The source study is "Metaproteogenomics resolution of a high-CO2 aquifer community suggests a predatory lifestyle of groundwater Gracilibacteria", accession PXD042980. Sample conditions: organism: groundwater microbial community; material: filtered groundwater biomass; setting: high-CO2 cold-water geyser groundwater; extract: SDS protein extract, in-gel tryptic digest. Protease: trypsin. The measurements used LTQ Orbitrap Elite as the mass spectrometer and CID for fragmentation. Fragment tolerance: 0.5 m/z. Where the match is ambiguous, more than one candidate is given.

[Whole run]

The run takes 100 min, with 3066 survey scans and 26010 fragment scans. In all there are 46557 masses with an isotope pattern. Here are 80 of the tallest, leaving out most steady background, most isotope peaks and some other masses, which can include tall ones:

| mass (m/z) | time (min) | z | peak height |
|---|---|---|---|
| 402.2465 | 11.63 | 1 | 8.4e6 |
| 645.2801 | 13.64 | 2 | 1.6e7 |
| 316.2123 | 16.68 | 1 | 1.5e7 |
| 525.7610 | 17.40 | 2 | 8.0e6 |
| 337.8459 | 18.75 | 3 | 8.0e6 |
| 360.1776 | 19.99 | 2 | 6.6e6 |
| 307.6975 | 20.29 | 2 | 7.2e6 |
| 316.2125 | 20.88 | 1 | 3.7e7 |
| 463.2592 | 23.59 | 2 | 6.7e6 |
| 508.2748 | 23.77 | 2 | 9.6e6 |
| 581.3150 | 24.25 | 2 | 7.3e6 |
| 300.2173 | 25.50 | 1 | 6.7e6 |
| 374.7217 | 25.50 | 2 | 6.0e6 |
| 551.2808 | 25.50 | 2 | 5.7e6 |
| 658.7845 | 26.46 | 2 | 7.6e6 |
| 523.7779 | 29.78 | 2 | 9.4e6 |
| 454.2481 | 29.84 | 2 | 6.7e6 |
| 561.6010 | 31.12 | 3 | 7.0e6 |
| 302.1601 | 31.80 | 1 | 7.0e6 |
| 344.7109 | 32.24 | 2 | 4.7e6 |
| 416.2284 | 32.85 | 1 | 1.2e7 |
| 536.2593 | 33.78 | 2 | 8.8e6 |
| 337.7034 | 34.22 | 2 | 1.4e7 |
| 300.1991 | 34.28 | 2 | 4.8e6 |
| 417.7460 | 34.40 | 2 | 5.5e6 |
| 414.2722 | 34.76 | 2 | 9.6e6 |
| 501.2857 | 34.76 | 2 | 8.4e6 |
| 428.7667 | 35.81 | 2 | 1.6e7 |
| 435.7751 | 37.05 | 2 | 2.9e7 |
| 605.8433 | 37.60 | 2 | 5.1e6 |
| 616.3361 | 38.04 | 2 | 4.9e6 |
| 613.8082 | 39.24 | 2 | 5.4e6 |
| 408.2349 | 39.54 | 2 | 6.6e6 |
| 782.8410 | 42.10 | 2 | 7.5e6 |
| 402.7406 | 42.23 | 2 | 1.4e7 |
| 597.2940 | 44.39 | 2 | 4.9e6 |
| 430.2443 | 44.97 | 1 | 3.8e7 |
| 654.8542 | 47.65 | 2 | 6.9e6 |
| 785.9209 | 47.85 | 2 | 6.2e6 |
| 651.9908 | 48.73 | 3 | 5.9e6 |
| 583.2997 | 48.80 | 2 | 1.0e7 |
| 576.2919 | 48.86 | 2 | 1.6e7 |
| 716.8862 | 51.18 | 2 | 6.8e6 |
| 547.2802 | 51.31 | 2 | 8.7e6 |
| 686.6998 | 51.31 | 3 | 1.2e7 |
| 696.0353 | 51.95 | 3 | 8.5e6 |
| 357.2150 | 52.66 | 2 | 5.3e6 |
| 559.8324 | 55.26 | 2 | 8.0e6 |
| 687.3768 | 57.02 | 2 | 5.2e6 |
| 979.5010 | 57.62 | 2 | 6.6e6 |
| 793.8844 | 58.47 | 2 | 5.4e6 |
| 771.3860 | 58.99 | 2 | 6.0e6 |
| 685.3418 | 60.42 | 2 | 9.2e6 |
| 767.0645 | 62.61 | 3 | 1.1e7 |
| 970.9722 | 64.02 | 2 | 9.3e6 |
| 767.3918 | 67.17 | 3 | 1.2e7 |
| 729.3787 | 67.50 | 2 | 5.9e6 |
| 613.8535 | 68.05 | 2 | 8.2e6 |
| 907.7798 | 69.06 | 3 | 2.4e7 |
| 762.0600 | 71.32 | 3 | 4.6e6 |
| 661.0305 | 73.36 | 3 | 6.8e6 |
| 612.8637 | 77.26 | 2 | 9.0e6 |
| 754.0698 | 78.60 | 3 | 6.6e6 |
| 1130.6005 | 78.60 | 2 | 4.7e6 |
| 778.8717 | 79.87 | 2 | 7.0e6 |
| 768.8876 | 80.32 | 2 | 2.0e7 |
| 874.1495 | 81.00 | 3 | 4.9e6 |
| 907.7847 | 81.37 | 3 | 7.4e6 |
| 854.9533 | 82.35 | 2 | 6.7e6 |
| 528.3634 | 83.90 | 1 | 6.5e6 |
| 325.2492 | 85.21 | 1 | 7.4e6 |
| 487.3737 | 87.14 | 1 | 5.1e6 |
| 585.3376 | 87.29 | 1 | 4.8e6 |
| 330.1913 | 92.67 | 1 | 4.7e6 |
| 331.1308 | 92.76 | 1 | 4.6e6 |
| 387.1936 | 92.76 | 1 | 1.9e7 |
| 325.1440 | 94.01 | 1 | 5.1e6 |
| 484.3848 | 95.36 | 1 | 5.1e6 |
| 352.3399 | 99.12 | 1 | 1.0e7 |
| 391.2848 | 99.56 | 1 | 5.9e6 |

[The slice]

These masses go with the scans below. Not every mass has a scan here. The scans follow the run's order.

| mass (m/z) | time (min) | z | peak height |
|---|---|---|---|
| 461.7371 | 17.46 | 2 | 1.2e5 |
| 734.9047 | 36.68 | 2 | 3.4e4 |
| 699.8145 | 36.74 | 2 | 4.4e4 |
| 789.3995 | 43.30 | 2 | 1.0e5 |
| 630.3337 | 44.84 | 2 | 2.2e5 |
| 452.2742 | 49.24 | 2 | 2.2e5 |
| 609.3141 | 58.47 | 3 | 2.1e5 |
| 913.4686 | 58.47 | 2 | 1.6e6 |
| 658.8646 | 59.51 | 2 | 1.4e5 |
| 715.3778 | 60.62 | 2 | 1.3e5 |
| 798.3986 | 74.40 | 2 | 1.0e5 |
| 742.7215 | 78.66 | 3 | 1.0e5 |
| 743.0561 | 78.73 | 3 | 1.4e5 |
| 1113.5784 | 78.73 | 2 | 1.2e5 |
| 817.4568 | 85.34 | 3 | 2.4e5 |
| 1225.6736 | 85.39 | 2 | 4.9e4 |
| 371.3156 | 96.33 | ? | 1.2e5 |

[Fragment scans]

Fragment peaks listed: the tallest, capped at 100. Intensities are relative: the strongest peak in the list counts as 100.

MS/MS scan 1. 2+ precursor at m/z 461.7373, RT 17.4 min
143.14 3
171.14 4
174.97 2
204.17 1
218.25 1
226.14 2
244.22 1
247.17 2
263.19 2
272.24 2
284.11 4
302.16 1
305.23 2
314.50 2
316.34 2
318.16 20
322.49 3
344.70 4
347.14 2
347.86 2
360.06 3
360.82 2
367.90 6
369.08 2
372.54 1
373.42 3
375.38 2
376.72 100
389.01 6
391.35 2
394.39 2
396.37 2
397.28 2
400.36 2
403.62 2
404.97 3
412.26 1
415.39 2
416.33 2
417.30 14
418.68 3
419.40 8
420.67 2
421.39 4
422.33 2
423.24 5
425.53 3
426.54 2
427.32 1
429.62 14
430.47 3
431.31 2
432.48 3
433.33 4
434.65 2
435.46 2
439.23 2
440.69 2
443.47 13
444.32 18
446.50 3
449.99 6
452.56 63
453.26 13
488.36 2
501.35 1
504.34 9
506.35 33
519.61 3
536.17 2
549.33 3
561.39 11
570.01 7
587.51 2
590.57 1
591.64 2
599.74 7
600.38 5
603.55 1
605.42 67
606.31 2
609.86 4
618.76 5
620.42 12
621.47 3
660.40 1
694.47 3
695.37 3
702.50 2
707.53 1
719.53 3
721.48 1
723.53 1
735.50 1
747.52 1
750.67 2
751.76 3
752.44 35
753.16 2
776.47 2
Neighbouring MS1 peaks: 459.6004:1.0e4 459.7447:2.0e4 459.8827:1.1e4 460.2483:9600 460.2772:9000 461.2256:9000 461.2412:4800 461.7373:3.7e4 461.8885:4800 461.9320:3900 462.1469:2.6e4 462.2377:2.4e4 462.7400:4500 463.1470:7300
Best match: GLM[+15.9949]VSNTGK (very likely)
Peaks accounted for: [(143.14, "a2"), (171.14, "b2"), (305.23, "y3"), (318.16, "b3"), (376.72, "y7++"), (417.30, "b4"), (419.40, "y4"), (452.56, "precursor-H2O++"), (504.34, "b5"), (506.35, "y5"), (600.38, "b6-H2O"), (605.42, "y6"), (606.31, "y6 M+1"), (719.53, "b7"), (752.44, "y7"), (776.47, "b8")]

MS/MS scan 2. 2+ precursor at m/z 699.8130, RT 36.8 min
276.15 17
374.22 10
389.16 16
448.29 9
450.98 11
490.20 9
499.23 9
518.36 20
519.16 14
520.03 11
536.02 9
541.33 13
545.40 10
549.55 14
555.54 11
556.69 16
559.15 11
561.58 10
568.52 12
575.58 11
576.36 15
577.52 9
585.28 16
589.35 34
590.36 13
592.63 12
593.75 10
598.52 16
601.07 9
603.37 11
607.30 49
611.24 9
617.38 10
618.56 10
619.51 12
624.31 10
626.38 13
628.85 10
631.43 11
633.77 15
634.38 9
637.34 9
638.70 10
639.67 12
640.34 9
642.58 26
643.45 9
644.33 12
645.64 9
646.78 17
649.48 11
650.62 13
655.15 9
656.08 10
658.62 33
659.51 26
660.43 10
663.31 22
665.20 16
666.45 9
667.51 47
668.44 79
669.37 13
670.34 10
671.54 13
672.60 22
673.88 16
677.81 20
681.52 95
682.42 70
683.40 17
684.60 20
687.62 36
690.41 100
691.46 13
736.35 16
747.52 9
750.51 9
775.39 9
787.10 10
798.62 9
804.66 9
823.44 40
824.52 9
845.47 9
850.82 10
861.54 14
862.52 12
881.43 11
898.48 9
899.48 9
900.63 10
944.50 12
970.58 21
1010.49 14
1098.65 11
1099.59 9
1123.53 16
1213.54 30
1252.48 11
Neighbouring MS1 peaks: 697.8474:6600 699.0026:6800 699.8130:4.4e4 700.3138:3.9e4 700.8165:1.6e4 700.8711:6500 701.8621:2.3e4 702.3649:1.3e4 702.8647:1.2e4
Best match: NADQM[+15.9949]SFAEIEK (near certain)
Peaks accounted for: [(276.15, "y2"), (389.16, "y3"), (518.36, "y4"), (559.15, "b5-NH3"), (576.36, "b5"), (589.35, "y5"), (590.36, "y5 M+1"), (607.30, "y10++"), (663.31, "b6"), (690.41, "precursor-H2O++"), (736.35, "y6"), (823.44, "y7"), (824.52, "y7 M+1"), (881.43, "b8"), (970.58, "y8"), (1010.49, "b9"), (1098.65, "y9"), (1099.59, "y9 M+1"), (1123.53, "b10"), (1213.54, "y10"), (1252.48, "b11")]

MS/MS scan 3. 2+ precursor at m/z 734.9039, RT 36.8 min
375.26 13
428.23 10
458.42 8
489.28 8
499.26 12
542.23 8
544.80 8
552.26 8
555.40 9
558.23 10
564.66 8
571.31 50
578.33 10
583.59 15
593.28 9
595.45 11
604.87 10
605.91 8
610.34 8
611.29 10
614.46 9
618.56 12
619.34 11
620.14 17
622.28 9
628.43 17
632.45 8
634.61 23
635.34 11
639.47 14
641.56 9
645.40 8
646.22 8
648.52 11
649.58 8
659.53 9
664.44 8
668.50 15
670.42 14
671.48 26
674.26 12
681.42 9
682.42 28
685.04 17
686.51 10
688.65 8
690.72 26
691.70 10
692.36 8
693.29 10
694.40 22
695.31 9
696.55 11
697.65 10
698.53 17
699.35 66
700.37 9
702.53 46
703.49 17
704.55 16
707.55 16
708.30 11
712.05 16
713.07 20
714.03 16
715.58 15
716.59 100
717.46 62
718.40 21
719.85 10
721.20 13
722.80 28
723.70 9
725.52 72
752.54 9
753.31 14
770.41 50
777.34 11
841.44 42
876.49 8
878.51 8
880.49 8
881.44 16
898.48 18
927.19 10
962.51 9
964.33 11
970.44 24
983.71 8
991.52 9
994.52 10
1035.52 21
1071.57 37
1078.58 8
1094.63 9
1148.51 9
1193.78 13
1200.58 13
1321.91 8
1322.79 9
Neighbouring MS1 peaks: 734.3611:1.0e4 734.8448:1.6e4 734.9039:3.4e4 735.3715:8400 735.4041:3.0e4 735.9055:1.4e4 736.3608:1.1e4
Best match: VLNATEAAQPVVEK (near certain)
Peaks accounted for: [(375.26, "y3"), (499.26, "b5"), (571.31, "y5"), (610.34, "b6-H2O"), (611.29, "b6-NH3"), (628.43, "b6"), (699.35, "y6 or b7"), (725.52, "precursor-H2O++"), (770.41, "y7"), (841.44, "y8"), (880.49, "b9-H2O"), (881.44, "b9-NH3"), (898.48, "b9"), (970.44, "y9"), (1071.57, "y10"), (1094.63, "b11")]

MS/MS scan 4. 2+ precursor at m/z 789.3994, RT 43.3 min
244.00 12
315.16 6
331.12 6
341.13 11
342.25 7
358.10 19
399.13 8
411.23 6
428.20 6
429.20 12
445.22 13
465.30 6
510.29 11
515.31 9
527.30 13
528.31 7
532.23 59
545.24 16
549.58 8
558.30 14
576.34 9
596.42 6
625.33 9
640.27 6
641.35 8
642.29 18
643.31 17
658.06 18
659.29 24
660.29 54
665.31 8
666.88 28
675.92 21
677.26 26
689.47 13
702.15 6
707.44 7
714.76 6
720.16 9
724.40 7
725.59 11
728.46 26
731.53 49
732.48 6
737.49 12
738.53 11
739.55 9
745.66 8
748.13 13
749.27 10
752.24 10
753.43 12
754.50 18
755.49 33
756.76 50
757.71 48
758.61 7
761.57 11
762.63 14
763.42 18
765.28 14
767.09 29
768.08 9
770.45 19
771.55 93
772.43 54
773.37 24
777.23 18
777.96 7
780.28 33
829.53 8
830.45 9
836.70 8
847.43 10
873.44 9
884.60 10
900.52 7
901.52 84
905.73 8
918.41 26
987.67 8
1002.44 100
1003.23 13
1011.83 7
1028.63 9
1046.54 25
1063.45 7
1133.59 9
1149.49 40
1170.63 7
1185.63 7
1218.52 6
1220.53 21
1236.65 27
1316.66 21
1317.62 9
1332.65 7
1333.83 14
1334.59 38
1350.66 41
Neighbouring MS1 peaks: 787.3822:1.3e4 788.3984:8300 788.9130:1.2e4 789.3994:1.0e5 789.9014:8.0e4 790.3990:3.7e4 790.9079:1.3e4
Best match: NINSFTLGAQSSNPK (near certain)
Peaks accounted for: [(244.00, "y2"), (341.13, "y3-NH3"), (358.10, "y3"), (411.23, "b4-H2O"), (428.20, "y4-NH3"), (429.20, "b4"), (445.22, "y4"), (532.23, "y5"), (558.30, "b5-H2O"), (576.34, "b5"), (642.29, "y6-H2O"), (659.29, "b6-H2O"), (660.29, "y6"), (675.92, "y13++"), (677.26, "b6"), (731.53, "y7"), (780.28, "precursor-H2O++"), (829.53, "b8-H2O"), (830.45, "b8-NH3"), (847.43, "b8"), (900.52, "b9-H2O"), (901.52, "y9"), (918.41, "b9"), (1002.44, "y10"), (1046.54, "b10"), (1133.59, "b11"), (1149.49, "y11"), (1218.52, "y12-H2O"), (1220.53, "b12"), (1236.65, "y12"), (1316.66, "b13-H2O"), (1332.65, "y13-H2O"), (1334.59, "b13"), (1350.66, "y13")]

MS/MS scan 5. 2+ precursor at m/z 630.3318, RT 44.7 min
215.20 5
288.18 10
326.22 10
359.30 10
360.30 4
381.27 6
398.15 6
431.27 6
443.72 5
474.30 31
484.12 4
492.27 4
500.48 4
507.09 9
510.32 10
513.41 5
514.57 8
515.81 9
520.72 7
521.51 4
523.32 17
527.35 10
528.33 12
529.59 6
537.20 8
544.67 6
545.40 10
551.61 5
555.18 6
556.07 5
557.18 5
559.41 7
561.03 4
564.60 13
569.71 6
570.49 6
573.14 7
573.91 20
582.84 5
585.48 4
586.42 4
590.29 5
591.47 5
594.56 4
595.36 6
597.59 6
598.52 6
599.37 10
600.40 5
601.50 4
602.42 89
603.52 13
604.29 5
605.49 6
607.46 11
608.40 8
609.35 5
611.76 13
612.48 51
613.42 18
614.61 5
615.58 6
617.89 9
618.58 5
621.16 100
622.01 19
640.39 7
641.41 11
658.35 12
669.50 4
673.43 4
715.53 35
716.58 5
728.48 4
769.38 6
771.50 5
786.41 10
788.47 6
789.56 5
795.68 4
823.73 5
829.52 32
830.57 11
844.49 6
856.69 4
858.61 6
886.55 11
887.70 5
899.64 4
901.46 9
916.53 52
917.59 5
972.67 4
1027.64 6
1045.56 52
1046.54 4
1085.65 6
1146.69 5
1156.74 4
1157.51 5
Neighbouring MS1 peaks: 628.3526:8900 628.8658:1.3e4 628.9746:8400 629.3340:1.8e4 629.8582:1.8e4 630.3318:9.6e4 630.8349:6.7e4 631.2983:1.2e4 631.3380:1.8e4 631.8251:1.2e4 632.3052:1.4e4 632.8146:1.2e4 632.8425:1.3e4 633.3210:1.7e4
Best match: LTESNIQDALR (near certain)
Peaks accounted for: [(215.20, "b2"), (288.18, "y2"), (326.22, "b3-H2O"), (359.30, "y3"), (431.27, "b4"), (474.30, "y4"), (523.32, "y9++"), (527.35, "b5-H2O"), (528.33, "b5-NH3"), (545.40, "b5"), (573.91, "y10++"), (602.42, "y5"), (603.52, "y5 M+1"), (621.16, "precursor-H2O++"), (640.39, "b6-H2O"), (641.41, "b6-NH3"), (658.35, "b6"), (715.53, "y6"), (716.58, "y6 M+1"), (769.38, "b7-NH3"), (786.41, "b7"), (829.52, "y7"), (830.57, "y7 M+1"), (901.46, "b8"), (916.53, "y8"), (917.59, "y8 M+1"), (1027.64, "y9-H2O"), (1045.56, "y9"), (1046.54, "y9 M+1"), (1085.65, "b10"), (1146.69, "y10")]

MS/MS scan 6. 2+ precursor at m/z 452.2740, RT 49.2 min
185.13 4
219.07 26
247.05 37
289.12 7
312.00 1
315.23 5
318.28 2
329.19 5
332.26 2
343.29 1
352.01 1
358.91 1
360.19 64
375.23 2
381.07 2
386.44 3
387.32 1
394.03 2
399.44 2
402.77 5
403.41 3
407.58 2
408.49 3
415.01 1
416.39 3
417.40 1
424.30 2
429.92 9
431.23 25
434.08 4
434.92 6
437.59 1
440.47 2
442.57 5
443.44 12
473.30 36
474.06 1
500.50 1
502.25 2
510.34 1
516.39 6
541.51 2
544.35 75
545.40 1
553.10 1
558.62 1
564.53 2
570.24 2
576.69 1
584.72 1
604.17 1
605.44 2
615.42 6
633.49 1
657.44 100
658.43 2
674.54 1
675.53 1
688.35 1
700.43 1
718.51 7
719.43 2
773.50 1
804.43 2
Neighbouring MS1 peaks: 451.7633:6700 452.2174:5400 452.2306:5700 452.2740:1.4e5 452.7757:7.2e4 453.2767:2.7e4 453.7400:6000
Best match: VFLAIANR (near certain)
Peaks accounted for: [(219.07, "a2"), (247.05, "b2"), (289.12, "y2"), (329.19, "y6++"), (360.19, "y3 or b3"), (402.77, "y7++"), (431.23, "b4"), (443.44, "precursor-H2O++"), (473.30, "y4"), (516.39, "a5"), (544.35, "y5"), (545.40, "y5 M+1"), (615.42, "b6"), (657.44, "y6"), (658.43, "y6 M+1"), (804.43, "y7")]

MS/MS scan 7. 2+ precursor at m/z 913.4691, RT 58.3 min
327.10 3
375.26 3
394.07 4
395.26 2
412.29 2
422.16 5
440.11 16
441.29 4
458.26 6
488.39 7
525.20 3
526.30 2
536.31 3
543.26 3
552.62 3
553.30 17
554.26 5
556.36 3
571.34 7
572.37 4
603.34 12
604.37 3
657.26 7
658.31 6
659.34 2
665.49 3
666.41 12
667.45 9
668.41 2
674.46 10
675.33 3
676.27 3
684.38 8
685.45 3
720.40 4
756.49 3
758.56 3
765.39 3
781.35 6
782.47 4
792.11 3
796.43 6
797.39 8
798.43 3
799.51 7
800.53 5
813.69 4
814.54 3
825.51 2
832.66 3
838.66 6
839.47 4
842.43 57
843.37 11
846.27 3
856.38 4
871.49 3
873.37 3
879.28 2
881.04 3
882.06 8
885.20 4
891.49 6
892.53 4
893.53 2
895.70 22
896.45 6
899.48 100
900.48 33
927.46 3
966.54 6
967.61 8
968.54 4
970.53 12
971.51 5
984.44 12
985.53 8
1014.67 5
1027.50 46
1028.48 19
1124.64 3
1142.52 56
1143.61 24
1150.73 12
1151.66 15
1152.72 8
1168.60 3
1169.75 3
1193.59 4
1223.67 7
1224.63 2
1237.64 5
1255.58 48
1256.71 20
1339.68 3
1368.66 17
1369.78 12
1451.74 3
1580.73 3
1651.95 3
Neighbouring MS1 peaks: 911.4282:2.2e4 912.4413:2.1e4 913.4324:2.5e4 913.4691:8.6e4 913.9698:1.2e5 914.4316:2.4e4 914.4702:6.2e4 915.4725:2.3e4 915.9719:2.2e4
Best match: ENTIIIDGAGPAADIEAR (near certain)
Peaks accounted for: [(327.10, "b3-H2O"), (375.26, "y3"), (440.11, "b4-H2O"), (458.26, "b4"), (488.39, "y4"), (543.26, "a5"), (553.30, "b5-H2O"), (571.34, "b5"), (603.34, "y5"), (604.37, "y5 M+1"), (666.41, "b6-H2O"), (674.46, "y6"), (675.33, "y6 M+1"), (684.38, "b6"), (685.45, "b6 M+1"), (781.35, "b7-H2O"), (799.51, "b7"), (842.43, "y8"), (843.37, "y8 M+1"), (856.38, "b8"), (899.48, "y9"), (900.48, "y9 M+1"), (927.46, "b9"), (966.54, "b10-H2O"), (970.53, "y10"), (971.51, "y10 M+1"), (984.44, "b10"), (985.53, "b10 M+1"), (1027.50, "y11"), (1028.48, "y11 M+1"), (1142.52, "y12"), (1143.61, "y12 M+1"), (1223.67, "b13"), (1224.63, "b13 M+1"), (1237.64, "y13-H2O"), (1255.58, "y13"), (1256.71, "y13 M+1"), (1368.66, "y14"), (1369.78, "y14 M+1"), (1451.74, "b15"), (1580.73, "b16"), (1651.95, "b17")]

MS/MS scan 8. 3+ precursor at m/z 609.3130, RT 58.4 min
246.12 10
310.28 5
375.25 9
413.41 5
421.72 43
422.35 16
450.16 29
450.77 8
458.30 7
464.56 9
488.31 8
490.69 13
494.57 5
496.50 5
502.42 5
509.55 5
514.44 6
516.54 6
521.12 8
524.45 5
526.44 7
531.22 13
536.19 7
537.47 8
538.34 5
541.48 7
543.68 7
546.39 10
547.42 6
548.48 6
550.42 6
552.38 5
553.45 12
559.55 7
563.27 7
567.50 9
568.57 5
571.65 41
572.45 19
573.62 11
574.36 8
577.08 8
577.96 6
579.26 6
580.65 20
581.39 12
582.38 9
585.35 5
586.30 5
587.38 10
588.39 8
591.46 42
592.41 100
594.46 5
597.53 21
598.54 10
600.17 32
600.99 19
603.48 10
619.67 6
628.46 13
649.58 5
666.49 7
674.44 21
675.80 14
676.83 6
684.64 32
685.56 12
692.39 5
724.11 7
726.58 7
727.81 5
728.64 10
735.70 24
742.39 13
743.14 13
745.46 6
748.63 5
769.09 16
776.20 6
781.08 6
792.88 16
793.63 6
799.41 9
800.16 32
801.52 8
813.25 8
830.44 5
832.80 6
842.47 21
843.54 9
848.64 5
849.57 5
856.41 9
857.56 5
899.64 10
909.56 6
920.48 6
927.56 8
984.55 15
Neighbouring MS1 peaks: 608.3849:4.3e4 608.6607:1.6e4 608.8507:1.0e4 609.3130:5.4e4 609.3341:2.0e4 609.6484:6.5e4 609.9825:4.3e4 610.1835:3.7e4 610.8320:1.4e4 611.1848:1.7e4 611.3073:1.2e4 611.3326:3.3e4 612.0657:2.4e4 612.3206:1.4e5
The same neutral mass as scan 7, at another charge and at about the same time. Shared peaks include scan 7's b8, b9, b10, y3, y4, y6, y8 and y9.
Best match: ENTIIIDGAGPAADIEAR (near certain)
Peaks accounted for: [(246.12, "y2"), (375.25, "y3"), (421.72, "y8++"), (458.30, "b4"), (464.56, "b9++"), (488.31, "y4"), (514.44, "y11++"), (553.45, "b5-H2O"), (571.65, "y12++ or b5"), (577.08, "b12++"), (628.46, "y13++"), (666.49, "b6-H2O"), (674.44, "y6"), (684.64, "b6 or y14++"), (745.46, "y7"), (799.41, "b7"), (842.47, "y8"), (843.54, "y8 M+1"), (856.41, "b8"), (857.56, "b8 M+1"), (899.64, "y9"), (927.56, "b9"), (984.55, "b10")]

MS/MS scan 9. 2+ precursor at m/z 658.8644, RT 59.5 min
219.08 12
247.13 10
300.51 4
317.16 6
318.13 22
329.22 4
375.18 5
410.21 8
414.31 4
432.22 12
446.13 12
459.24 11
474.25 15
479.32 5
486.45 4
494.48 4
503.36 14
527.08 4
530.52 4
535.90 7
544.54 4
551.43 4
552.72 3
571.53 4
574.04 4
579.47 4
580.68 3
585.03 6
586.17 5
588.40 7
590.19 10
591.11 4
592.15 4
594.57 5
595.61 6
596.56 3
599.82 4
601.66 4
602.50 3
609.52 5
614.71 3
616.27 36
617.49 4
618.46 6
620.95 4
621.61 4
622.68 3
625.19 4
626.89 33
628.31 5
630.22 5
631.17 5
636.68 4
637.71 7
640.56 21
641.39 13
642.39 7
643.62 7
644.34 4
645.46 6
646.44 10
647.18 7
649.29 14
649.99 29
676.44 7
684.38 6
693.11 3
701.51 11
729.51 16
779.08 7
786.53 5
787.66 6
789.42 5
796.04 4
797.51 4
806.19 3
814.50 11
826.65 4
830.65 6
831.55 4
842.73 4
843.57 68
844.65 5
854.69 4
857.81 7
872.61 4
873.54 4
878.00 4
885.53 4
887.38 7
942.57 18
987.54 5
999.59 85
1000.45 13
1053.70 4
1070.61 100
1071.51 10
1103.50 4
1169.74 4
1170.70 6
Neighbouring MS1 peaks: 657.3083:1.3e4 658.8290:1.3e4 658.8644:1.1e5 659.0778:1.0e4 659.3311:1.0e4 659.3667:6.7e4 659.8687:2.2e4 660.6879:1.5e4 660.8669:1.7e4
Best match: M[+15.9949]VAGVNILADAVK (near certain)
Peaks accounted for: [(219.08, "a2"), (247.13, "b2"), (317.16, "y3"), (318.13, "b3"), (375.18, "b4"), (432.22, "y4"), (474.25, "b5"), (503.36, "y5"), (588.40, "b6"), (616.27, "y6"), (649.99, "precursor-H2O++"), (684.38, "b7-NH3"), (701.51, "b7"), (729.51, "y7"), (797.51, "b8-NH3"), (814.50, "b8"), (843.57, "y8"), (844.65, "y8 M+1"), (885.53, "b9"), (942.57, "y9"), (999.59, "y10"), (1070.61, "y11"), (1169.74, "y12"), (1170.70, "b12")]

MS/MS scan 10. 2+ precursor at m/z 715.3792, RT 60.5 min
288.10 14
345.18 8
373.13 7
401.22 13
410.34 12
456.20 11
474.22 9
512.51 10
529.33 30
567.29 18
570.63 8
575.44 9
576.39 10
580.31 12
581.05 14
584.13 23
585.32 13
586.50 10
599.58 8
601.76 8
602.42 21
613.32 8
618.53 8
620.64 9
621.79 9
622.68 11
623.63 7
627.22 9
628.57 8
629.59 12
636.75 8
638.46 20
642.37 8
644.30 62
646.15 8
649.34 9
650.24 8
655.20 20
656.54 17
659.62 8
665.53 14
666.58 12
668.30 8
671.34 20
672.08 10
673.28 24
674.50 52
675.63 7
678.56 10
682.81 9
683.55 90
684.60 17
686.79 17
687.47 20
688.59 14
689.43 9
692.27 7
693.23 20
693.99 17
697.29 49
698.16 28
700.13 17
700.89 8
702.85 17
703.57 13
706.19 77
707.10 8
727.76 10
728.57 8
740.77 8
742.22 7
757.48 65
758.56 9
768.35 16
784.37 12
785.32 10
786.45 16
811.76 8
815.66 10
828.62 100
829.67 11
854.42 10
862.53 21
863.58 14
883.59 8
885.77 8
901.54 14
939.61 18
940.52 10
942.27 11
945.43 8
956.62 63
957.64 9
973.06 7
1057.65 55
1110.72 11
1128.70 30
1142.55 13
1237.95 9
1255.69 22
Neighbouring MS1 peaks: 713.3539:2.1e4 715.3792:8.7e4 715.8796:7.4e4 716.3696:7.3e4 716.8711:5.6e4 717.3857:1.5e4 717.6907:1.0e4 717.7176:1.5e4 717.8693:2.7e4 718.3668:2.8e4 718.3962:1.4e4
Best match: GPM[+15.9949]ATQALDQLLR (near certain)
Peaks accounted for: [(288.10, "y2"), (345.18, "a4"), (373.13, "b4"), (401.22, "y3"), (456.20, "b5-H2O"), (474.22, "b5"), (529.33, "y4"), (638.46, "y11++"), (644.30, "y5"), (673.28, "b7"), (706.19, "precursor-H2O++"), (757.48, "y6"), (758.56, "y6 M+1"), (768.35, "b8-H2O"), (786.45, "b8"), (828.62, "y7"), (829.67, "y7 M+1"), (901.54, "b9"), (939.61, "y8-NH3"), (940.52, "y8-NH3 M+1"), (956.62, "y8"), (957.64, "y8 M+1"), (1057.65, "y9"), (1110.72, "y10-H2O"), (1128.70, "y10"), (1142.55, "b11"), (1255.69, "b12")]

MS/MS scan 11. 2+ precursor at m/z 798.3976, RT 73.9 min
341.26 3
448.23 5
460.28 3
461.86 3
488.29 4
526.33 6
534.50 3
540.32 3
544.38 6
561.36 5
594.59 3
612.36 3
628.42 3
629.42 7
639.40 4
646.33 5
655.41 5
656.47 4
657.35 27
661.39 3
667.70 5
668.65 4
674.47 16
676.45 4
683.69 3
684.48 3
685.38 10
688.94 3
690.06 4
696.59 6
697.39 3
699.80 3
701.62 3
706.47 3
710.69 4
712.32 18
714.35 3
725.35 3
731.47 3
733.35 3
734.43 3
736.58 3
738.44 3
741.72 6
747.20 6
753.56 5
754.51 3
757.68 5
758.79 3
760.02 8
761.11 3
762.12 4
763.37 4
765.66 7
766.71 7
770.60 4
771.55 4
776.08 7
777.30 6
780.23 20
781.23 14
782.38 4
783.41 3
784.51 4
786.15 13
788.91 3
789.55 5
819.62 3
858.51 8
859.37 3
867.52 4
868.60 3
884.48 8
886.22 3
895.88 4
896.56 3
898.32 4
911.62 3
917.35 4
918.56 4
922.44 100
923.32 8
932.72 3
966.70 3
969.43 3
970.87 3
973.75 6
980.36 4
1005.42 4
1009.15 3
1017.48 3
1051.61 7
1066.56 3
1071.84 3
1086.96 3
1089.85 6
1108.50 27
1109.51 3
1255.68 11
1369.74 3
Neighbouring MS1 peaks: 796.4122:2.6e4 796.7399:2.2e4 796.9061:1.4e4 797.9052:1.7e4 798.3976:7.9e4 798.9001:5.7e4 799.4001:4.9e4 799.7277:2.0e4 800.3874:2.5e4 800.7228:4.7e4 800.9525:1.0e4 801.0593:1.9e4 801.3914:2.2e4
Best match: LLNFGEPLGDFM[+15.9949]AR (near certain)
Peaks accounted for: [(341.26, "b3"), (460.28, "a4"), (488.29, "b4"), (540.32, "y4"), (646.33, "a6"), (655.41, "y5"), (657.35, "b6-NH3"), (674.47, "b6"), (685.38, "y12++"), (712.32, "y6"), (867.52, "b8-NH3"), (868.60, "b8-NH3 M+1"), (884.48, "b8"), (922.44, "y8"), (923.32, "y8 M+1"), (1108.50, "y10"), (1109.51, "y10 M+1"), (1255.68, "y11")]

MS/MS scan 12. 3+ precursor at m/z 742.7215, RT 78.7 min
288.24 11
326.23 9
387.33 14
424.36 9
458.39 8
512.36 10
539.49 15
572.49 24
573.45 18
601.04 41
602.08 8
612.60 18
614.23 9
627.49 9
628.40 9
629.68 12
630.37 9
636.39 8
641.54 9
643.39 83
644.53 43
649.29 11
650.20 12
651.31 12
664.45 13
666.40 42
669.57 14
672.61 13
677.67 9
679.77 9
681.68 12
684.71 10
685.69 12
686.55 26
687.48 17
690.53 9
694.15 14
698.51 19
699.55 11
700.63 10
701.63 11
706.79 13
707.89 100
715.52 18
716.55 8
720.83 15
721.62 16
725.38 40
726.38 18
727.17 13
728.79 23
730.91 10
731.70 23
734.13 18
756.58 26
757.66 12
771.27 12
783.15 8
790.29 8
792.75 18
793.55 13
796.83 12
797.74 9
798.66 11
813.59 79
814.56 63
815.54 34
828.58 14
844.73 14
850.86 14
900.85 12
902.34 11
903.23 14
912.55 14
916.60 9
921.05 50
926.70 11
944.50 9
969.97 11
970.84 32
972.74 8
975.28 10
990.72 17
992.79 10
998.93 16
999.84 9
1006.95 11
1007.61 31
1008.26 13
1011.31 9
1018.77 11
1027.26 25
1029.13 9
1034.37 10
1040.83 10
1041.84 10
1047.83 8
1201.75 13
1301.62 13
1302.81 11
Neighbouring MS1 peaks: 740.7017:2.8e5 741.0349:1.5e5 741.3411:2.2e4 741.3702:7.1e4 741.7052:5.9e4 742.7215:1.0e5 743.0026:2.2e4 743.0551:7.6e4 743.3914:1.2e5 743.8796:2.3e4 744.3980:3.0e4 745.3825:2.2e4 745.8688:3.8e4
Best match: VNPIDFENAEGNLGLANAVLR (near certain)
Peaks accounted for: [(288.24, "y2"), (387.33, "y3"), (424.36, "b4"), (458.39, "y4"), (572.49, "y5"), (614.23, "y12++"), (643.39, "y6"), (644.53, "y6 M+1"), (686.55, "b6"), (706.79, "y14++"), (756.58, "y7"), (757.66, "y7 M+1"), (771.27, "y15++"), (792.75, "b15++"), (813.59, "y8"), (844.73, "y16++"), (902.34, "y17++"), (912.55, "b8-NH3"), (926.70, "y9")]

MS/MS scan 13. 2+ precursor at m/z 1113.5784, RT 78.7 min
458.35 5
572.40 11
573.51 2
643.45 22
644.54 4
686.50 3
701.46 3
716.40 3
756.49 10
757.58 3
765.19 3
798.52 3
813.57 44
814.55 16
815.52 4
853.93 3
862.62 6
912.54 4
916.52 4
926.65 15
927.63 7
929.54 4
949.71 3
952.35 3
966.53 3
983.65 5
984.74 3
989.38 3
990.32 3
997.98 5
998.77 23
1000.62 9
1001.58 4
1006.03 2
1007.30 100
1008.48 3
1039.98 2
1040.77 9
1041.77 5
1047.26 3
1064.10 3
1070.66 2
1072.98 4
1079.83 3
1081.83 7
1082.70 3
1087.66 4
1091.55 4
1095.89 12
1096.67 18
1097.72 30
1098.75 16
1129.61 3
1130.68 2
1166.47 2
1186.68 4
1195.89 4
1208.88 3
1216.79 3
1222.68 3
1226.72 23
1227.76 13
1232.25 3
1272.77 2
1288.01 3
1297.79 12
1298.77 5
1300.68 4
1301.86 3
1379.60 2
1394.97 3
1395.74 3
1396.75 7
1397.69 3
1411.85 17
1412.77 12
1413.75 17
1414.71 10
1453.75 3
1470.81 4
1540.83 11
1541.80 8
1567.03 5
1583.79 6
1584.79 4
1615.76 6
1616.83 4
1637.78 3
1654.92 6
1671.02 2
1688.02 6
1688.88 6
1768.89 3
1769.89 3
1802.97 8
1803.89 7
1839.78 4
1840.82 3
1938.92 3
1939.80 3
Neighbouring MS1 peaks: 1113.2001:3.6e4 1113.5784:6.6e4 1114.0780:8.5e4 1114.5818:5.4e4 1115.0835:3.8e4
The same neutral mass as scan 12, in a different charge state and at about the same time. Recurring here: scan 12's b6, y4, y5, y6, y7, y8 and y9.
Best match: VNPIDFENAEGNLGLANAVLR (near certain)
Peaks accounted for: [(458.35, "y4"), (572.40, "y5"), (573.51, "y5 M+1"), (643.45, "y6"), (644.54, "y6 M+1"), (686.50, "b6"), (756.49, "y7"), (757.58, "y7 M+1"), (798.52, "b7-NH3"), (813.57, "y8"), (814.55, "y8 M+1"), (912.54, "b8-NH3"), (926.65, "y9"), (927.63, "y9 M+1"), (929.54, "b8"), (983.65, "b9-NH3"), (984.74, "b9-NH3 M+1"), (1000.62, "b9"), (1001.58, "b9 M+1"), (1007.30, "y19++"), (1040.77, "y10"), (1041.77, "y10 M+1"), (1064.10, "y20++"), (1097.72, "y11"), (1098.75, "y11 M+1"), (1129.61, "b10"), (1130.68, "b10 M+1"), (1186.68, "b11"), (1226.72, "y12"), (1227.76, "y12 M+1"), (1297.79, "y13"), (1298.77, "y13 M+1"), (1300.68, "b12"), (1301.86, "b12 M+1"), (1396.75, "b13-NH3"), (1397.69, "b13-NH3 M+1"), (1411.85, "y14"), (1412.77, "y14 M+1"), (1413.75, "b13"), (1414.71, "b13 M+1"), (1453.75, "b14-NH3"), (1470.81, "b14"), (1540.83, "y15"), (1541.80, "y15 M+1"), (1583.79, "b15"), (1584.79, "b15 M+1"), (1637.78, "b16-NH3"), (1654.92, "b16"), (1688.02, "y16"), (1688.88, "y16 M+1"), (1768.89, "b17"), (1769.89, "b17 M+1"), (1802.97, "y17"), (1803.89, "y17 M+1")]

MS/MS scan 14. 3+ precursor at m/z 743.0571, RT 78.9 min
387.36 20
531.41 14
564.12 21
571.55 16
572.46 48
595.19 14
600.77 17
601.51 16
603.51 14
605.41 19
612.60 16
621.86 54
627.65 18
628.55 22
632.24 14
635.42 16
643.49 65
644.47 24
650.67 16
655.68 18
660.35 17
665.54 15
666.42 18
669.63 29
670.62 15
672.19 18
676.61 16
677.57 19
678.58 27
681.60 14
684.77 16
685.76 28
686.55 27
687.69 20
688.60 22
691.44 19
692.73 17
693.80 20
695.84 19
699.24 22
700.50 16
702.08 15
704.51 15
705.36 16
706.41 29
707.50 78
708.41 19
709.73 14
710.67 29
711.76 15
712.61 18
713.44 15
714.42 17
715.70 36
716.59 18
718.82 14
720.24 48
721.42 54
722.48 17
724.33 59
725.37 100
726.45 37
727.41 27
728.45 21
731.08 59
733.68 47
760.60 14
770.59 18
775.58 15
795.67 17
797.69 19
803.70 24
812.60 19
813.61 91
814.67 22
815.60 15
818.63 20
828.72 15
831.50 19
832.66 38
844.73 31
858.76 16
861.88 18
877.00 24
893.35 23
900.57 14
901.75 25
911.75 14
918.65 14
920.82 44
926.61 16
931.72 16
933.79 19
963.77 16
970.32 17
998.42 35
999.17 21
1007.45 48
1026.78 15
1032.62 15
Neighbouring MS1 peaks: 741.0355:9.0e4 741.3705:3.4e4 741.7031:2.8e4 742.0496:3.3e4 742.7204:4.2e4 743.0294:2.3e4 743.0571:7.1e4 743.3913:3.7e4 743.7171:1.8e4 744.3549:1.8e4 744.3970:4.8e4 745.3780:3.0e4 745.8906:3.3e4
Best match: VNPIDFENAEGNLGLANAVLR isolated at M+1 (very likely)
Peaks accounted for: [(387.36, "y3"), (572.46, "y5"), (643.49, "y6"), (644.47, "y6 M+1"), (707.50, "b13++"), (813.61, "y8"), (814.67, "y8 M+1"), (844.73, "y16++"), (920.82, "b18++"), (926.61, "y9"), (970.32, "b19++"), (1007.45, "y19++"), (1026.78, "b20++")]

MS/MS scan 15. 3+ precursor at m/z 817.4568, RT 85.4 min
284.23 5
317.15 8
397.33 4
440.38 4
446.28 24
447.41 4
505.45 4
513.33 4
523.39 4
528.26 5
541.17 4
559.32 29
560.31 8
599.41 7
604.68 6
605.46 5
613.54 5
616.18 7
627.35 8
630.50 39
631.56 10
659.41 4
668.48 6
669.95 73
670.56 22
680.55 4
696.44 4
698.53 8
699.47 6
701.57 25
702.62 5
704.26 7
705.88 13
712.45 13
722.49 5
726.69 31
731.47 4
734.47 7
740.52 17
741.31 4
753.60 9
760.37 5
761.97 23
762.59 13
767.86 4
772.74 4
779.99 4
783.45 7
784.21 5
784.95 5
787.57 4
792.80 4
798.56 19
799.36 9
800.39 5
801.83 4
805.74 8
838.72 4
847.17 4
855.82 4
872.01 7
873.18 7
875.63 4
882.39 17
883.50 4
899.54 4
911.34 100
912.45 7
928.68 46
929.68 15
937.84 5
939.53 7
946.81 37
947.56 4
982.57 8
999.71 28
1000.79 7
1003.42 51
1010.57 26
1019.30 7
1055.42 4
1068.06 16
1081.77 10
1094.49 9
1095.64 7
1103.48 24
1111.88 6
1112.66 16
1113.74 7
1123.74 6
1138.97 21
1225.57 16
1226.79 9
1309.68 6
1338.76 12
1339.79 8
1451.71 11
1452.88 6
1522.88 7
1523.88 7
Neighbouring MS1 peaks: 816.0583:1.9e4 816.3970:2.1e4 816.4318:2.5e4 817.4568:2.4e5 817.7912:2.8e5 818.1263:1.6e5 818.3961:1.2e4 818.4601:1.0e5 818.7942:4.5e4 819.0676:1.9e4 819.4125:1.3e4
Best match: IGIIDDIAAQTNLLALNAAIEAAR (near certain)
Peaks accounted for: [(284.23, "b3"), (317.15, "y3"), (397.33, "b4"), (446.28, "y4"), (447.41, "y4 M+1"), (559.32, "y5"), (560.31, "y5 M+1"), (627.35, "b6"), (630.50, "y6"), (631.56, "y6 M+1"), (669.95, "b13++"), (670.56, "y13++"), (701.57, "y7"), (702.62, "y7 M+1"), (722.49, "b7-H2O"), (726.69, "b14++"), (740.52, "b7"), (761.97, "b15++"), (784.95, "y15++"), (798.56, "y8-NH3"), (875.63, "b17++"), (882.39, "b9"), (883.50, "b9 M+1"), (911.34, "b18++"), (928.68, "y9"), (929.68, "y9 M+1"), (946.81, "b19++"), (999.71, "y10"), (1000.79, "y10 M+1"), (1003.42, "b20++"), (1010.57, "b10"), (1068.06, "b21++"), (1103.48, "b22++"), (1112.66, "y11"), (1113.74, "y11 M+1"), (1138.97, "b23++"), (1225.57, "b12 or y12"), (1338.76, "b13"), (1451.71, "b14"), (1452.88, "b14 M+1"), (1522.88, "b15"), (1523.88, "b15 M+1")]

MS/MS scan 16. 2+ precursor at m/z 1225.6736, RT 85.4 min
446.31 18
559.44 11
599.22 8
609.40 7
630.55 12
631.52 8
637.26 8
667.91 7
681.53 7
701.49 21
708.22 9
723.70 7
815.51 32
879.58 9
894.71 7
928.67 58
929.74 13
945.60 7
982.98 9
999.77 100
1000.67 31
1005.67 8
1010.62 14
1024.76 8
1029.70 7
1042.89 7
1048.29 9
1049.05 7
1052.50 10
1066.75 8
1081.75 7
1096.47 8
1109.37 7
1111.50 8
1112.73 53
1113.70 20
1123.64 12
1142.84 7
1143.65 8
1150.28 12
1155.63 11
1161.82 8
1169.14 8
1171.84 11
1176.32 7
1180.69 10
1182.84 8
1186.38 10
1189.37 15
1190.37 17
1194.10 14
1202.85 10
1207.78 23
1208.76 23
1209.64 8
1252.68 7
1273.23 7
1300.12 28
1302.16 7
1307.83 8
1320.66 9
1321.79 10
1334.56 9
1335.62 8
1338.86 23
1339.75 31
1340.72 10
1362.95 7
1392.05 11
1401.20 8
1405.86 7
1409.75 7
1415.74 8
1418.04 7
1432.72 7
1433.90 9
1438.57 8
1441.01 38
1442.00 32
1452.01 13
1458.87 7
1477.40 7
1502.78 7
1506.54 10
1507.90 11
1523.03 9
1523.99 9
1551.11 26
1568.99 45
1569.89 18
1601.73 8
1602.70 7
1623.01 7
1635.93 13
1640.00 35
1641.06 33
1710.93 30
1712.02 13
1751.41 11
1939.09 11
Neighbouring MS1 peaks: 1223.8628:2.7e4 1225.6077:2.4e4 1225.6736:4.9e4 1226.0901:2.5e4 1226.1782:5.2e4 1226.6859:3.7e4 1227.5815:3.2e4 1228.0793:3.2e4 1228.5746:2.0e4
The same neutral mass as scan 15, in a different charge state and at about the same time. Recurring here: that scan's b15, y4, y5, y6, y7, y9, y10 and y11.
Best match: IGIIDDIAAQTNLLALNAAIEAAR (very likely)
Peaks accounted for: [(446.31, "y4"), (559.44, "y5"), (609.40, "b6-H2O"), (630.55, "y6"), (701.49, "y7"), (815.51, "y8"), (928.67, "y9"), (929.74, "y9 M+1"), (999.77, "y10"), (1000.67, "y10 M+1"), (1010.62, "b10"), (1112.73, "y11"), (1113.70, "y11 M+1"), (1169.14, "y23++"), (1207.78, "y12-H2O or b12-H2O"), (1321.79, "b13-NH3 or y13-H2O"), (1338.86, "b13"), (1339.75, "y13"), (1340.72, "y13 M+1"), (1433.90, "b14-H2O"), (1441.01, "y14"), (1442.00, "y14 M+1"), (1452.01, "b14"), (1523.03, "b15"), (1523.99, "b15 M+1"), (1568.99, "y15"), (1569.89, "y15 M+1"), (1623.01, "y16-NH3"), (1635.93, "b16"), (1640.00, "y16"), (1641.06, "y16 M+1"), (1710.93, "y17"), (1712.02, "y17 M+1"), (1939.09, "y19")]

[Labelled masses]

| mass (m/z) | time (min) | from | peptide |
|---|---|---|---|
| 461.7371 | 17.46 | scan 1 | GLM[+15.9949]VSNTGK |
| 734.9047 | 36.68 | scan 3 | VLNATEAAQPVVEK |
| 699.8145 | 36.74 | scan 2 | NADQM[+15.9949]SFAEIEK |
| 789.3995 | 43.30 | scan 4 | NINSFTLGAQSSNPK |
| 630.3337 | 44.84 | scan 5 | LTESNIQDALR |
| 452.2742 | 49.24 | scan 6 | VFLAIANR |
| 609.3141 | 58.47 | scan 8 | ENTIIIDGAGPAADIEAR |
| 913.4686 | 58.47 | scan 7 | ENTIIIDGAGPAADIEAR |
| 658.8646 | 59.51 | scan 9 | M[+15.9949]VAGVNILADAVK |
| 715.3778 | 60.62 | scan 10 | GPM[+15.9949]ATQALDQLLR |
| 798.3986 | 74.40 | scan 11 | LLNFGEPLGDFM[+15.9949]AR |
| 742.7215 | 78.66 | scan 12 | VNPIDFENAEGNLGLANAVLR |
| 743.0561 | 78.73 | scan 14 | VNPIDFENAEGNLGLANAVLR isolated at M+1 |
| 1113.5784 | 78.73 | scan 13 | VNPIDFENAEGNLGLANAVLR |
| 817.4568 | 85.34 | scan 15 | IGIIDDIAAQTNLLALNAAIEAAR |
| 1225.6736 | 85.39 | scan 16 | IGIIDDIAAQTNLLALNAAIEAAR |
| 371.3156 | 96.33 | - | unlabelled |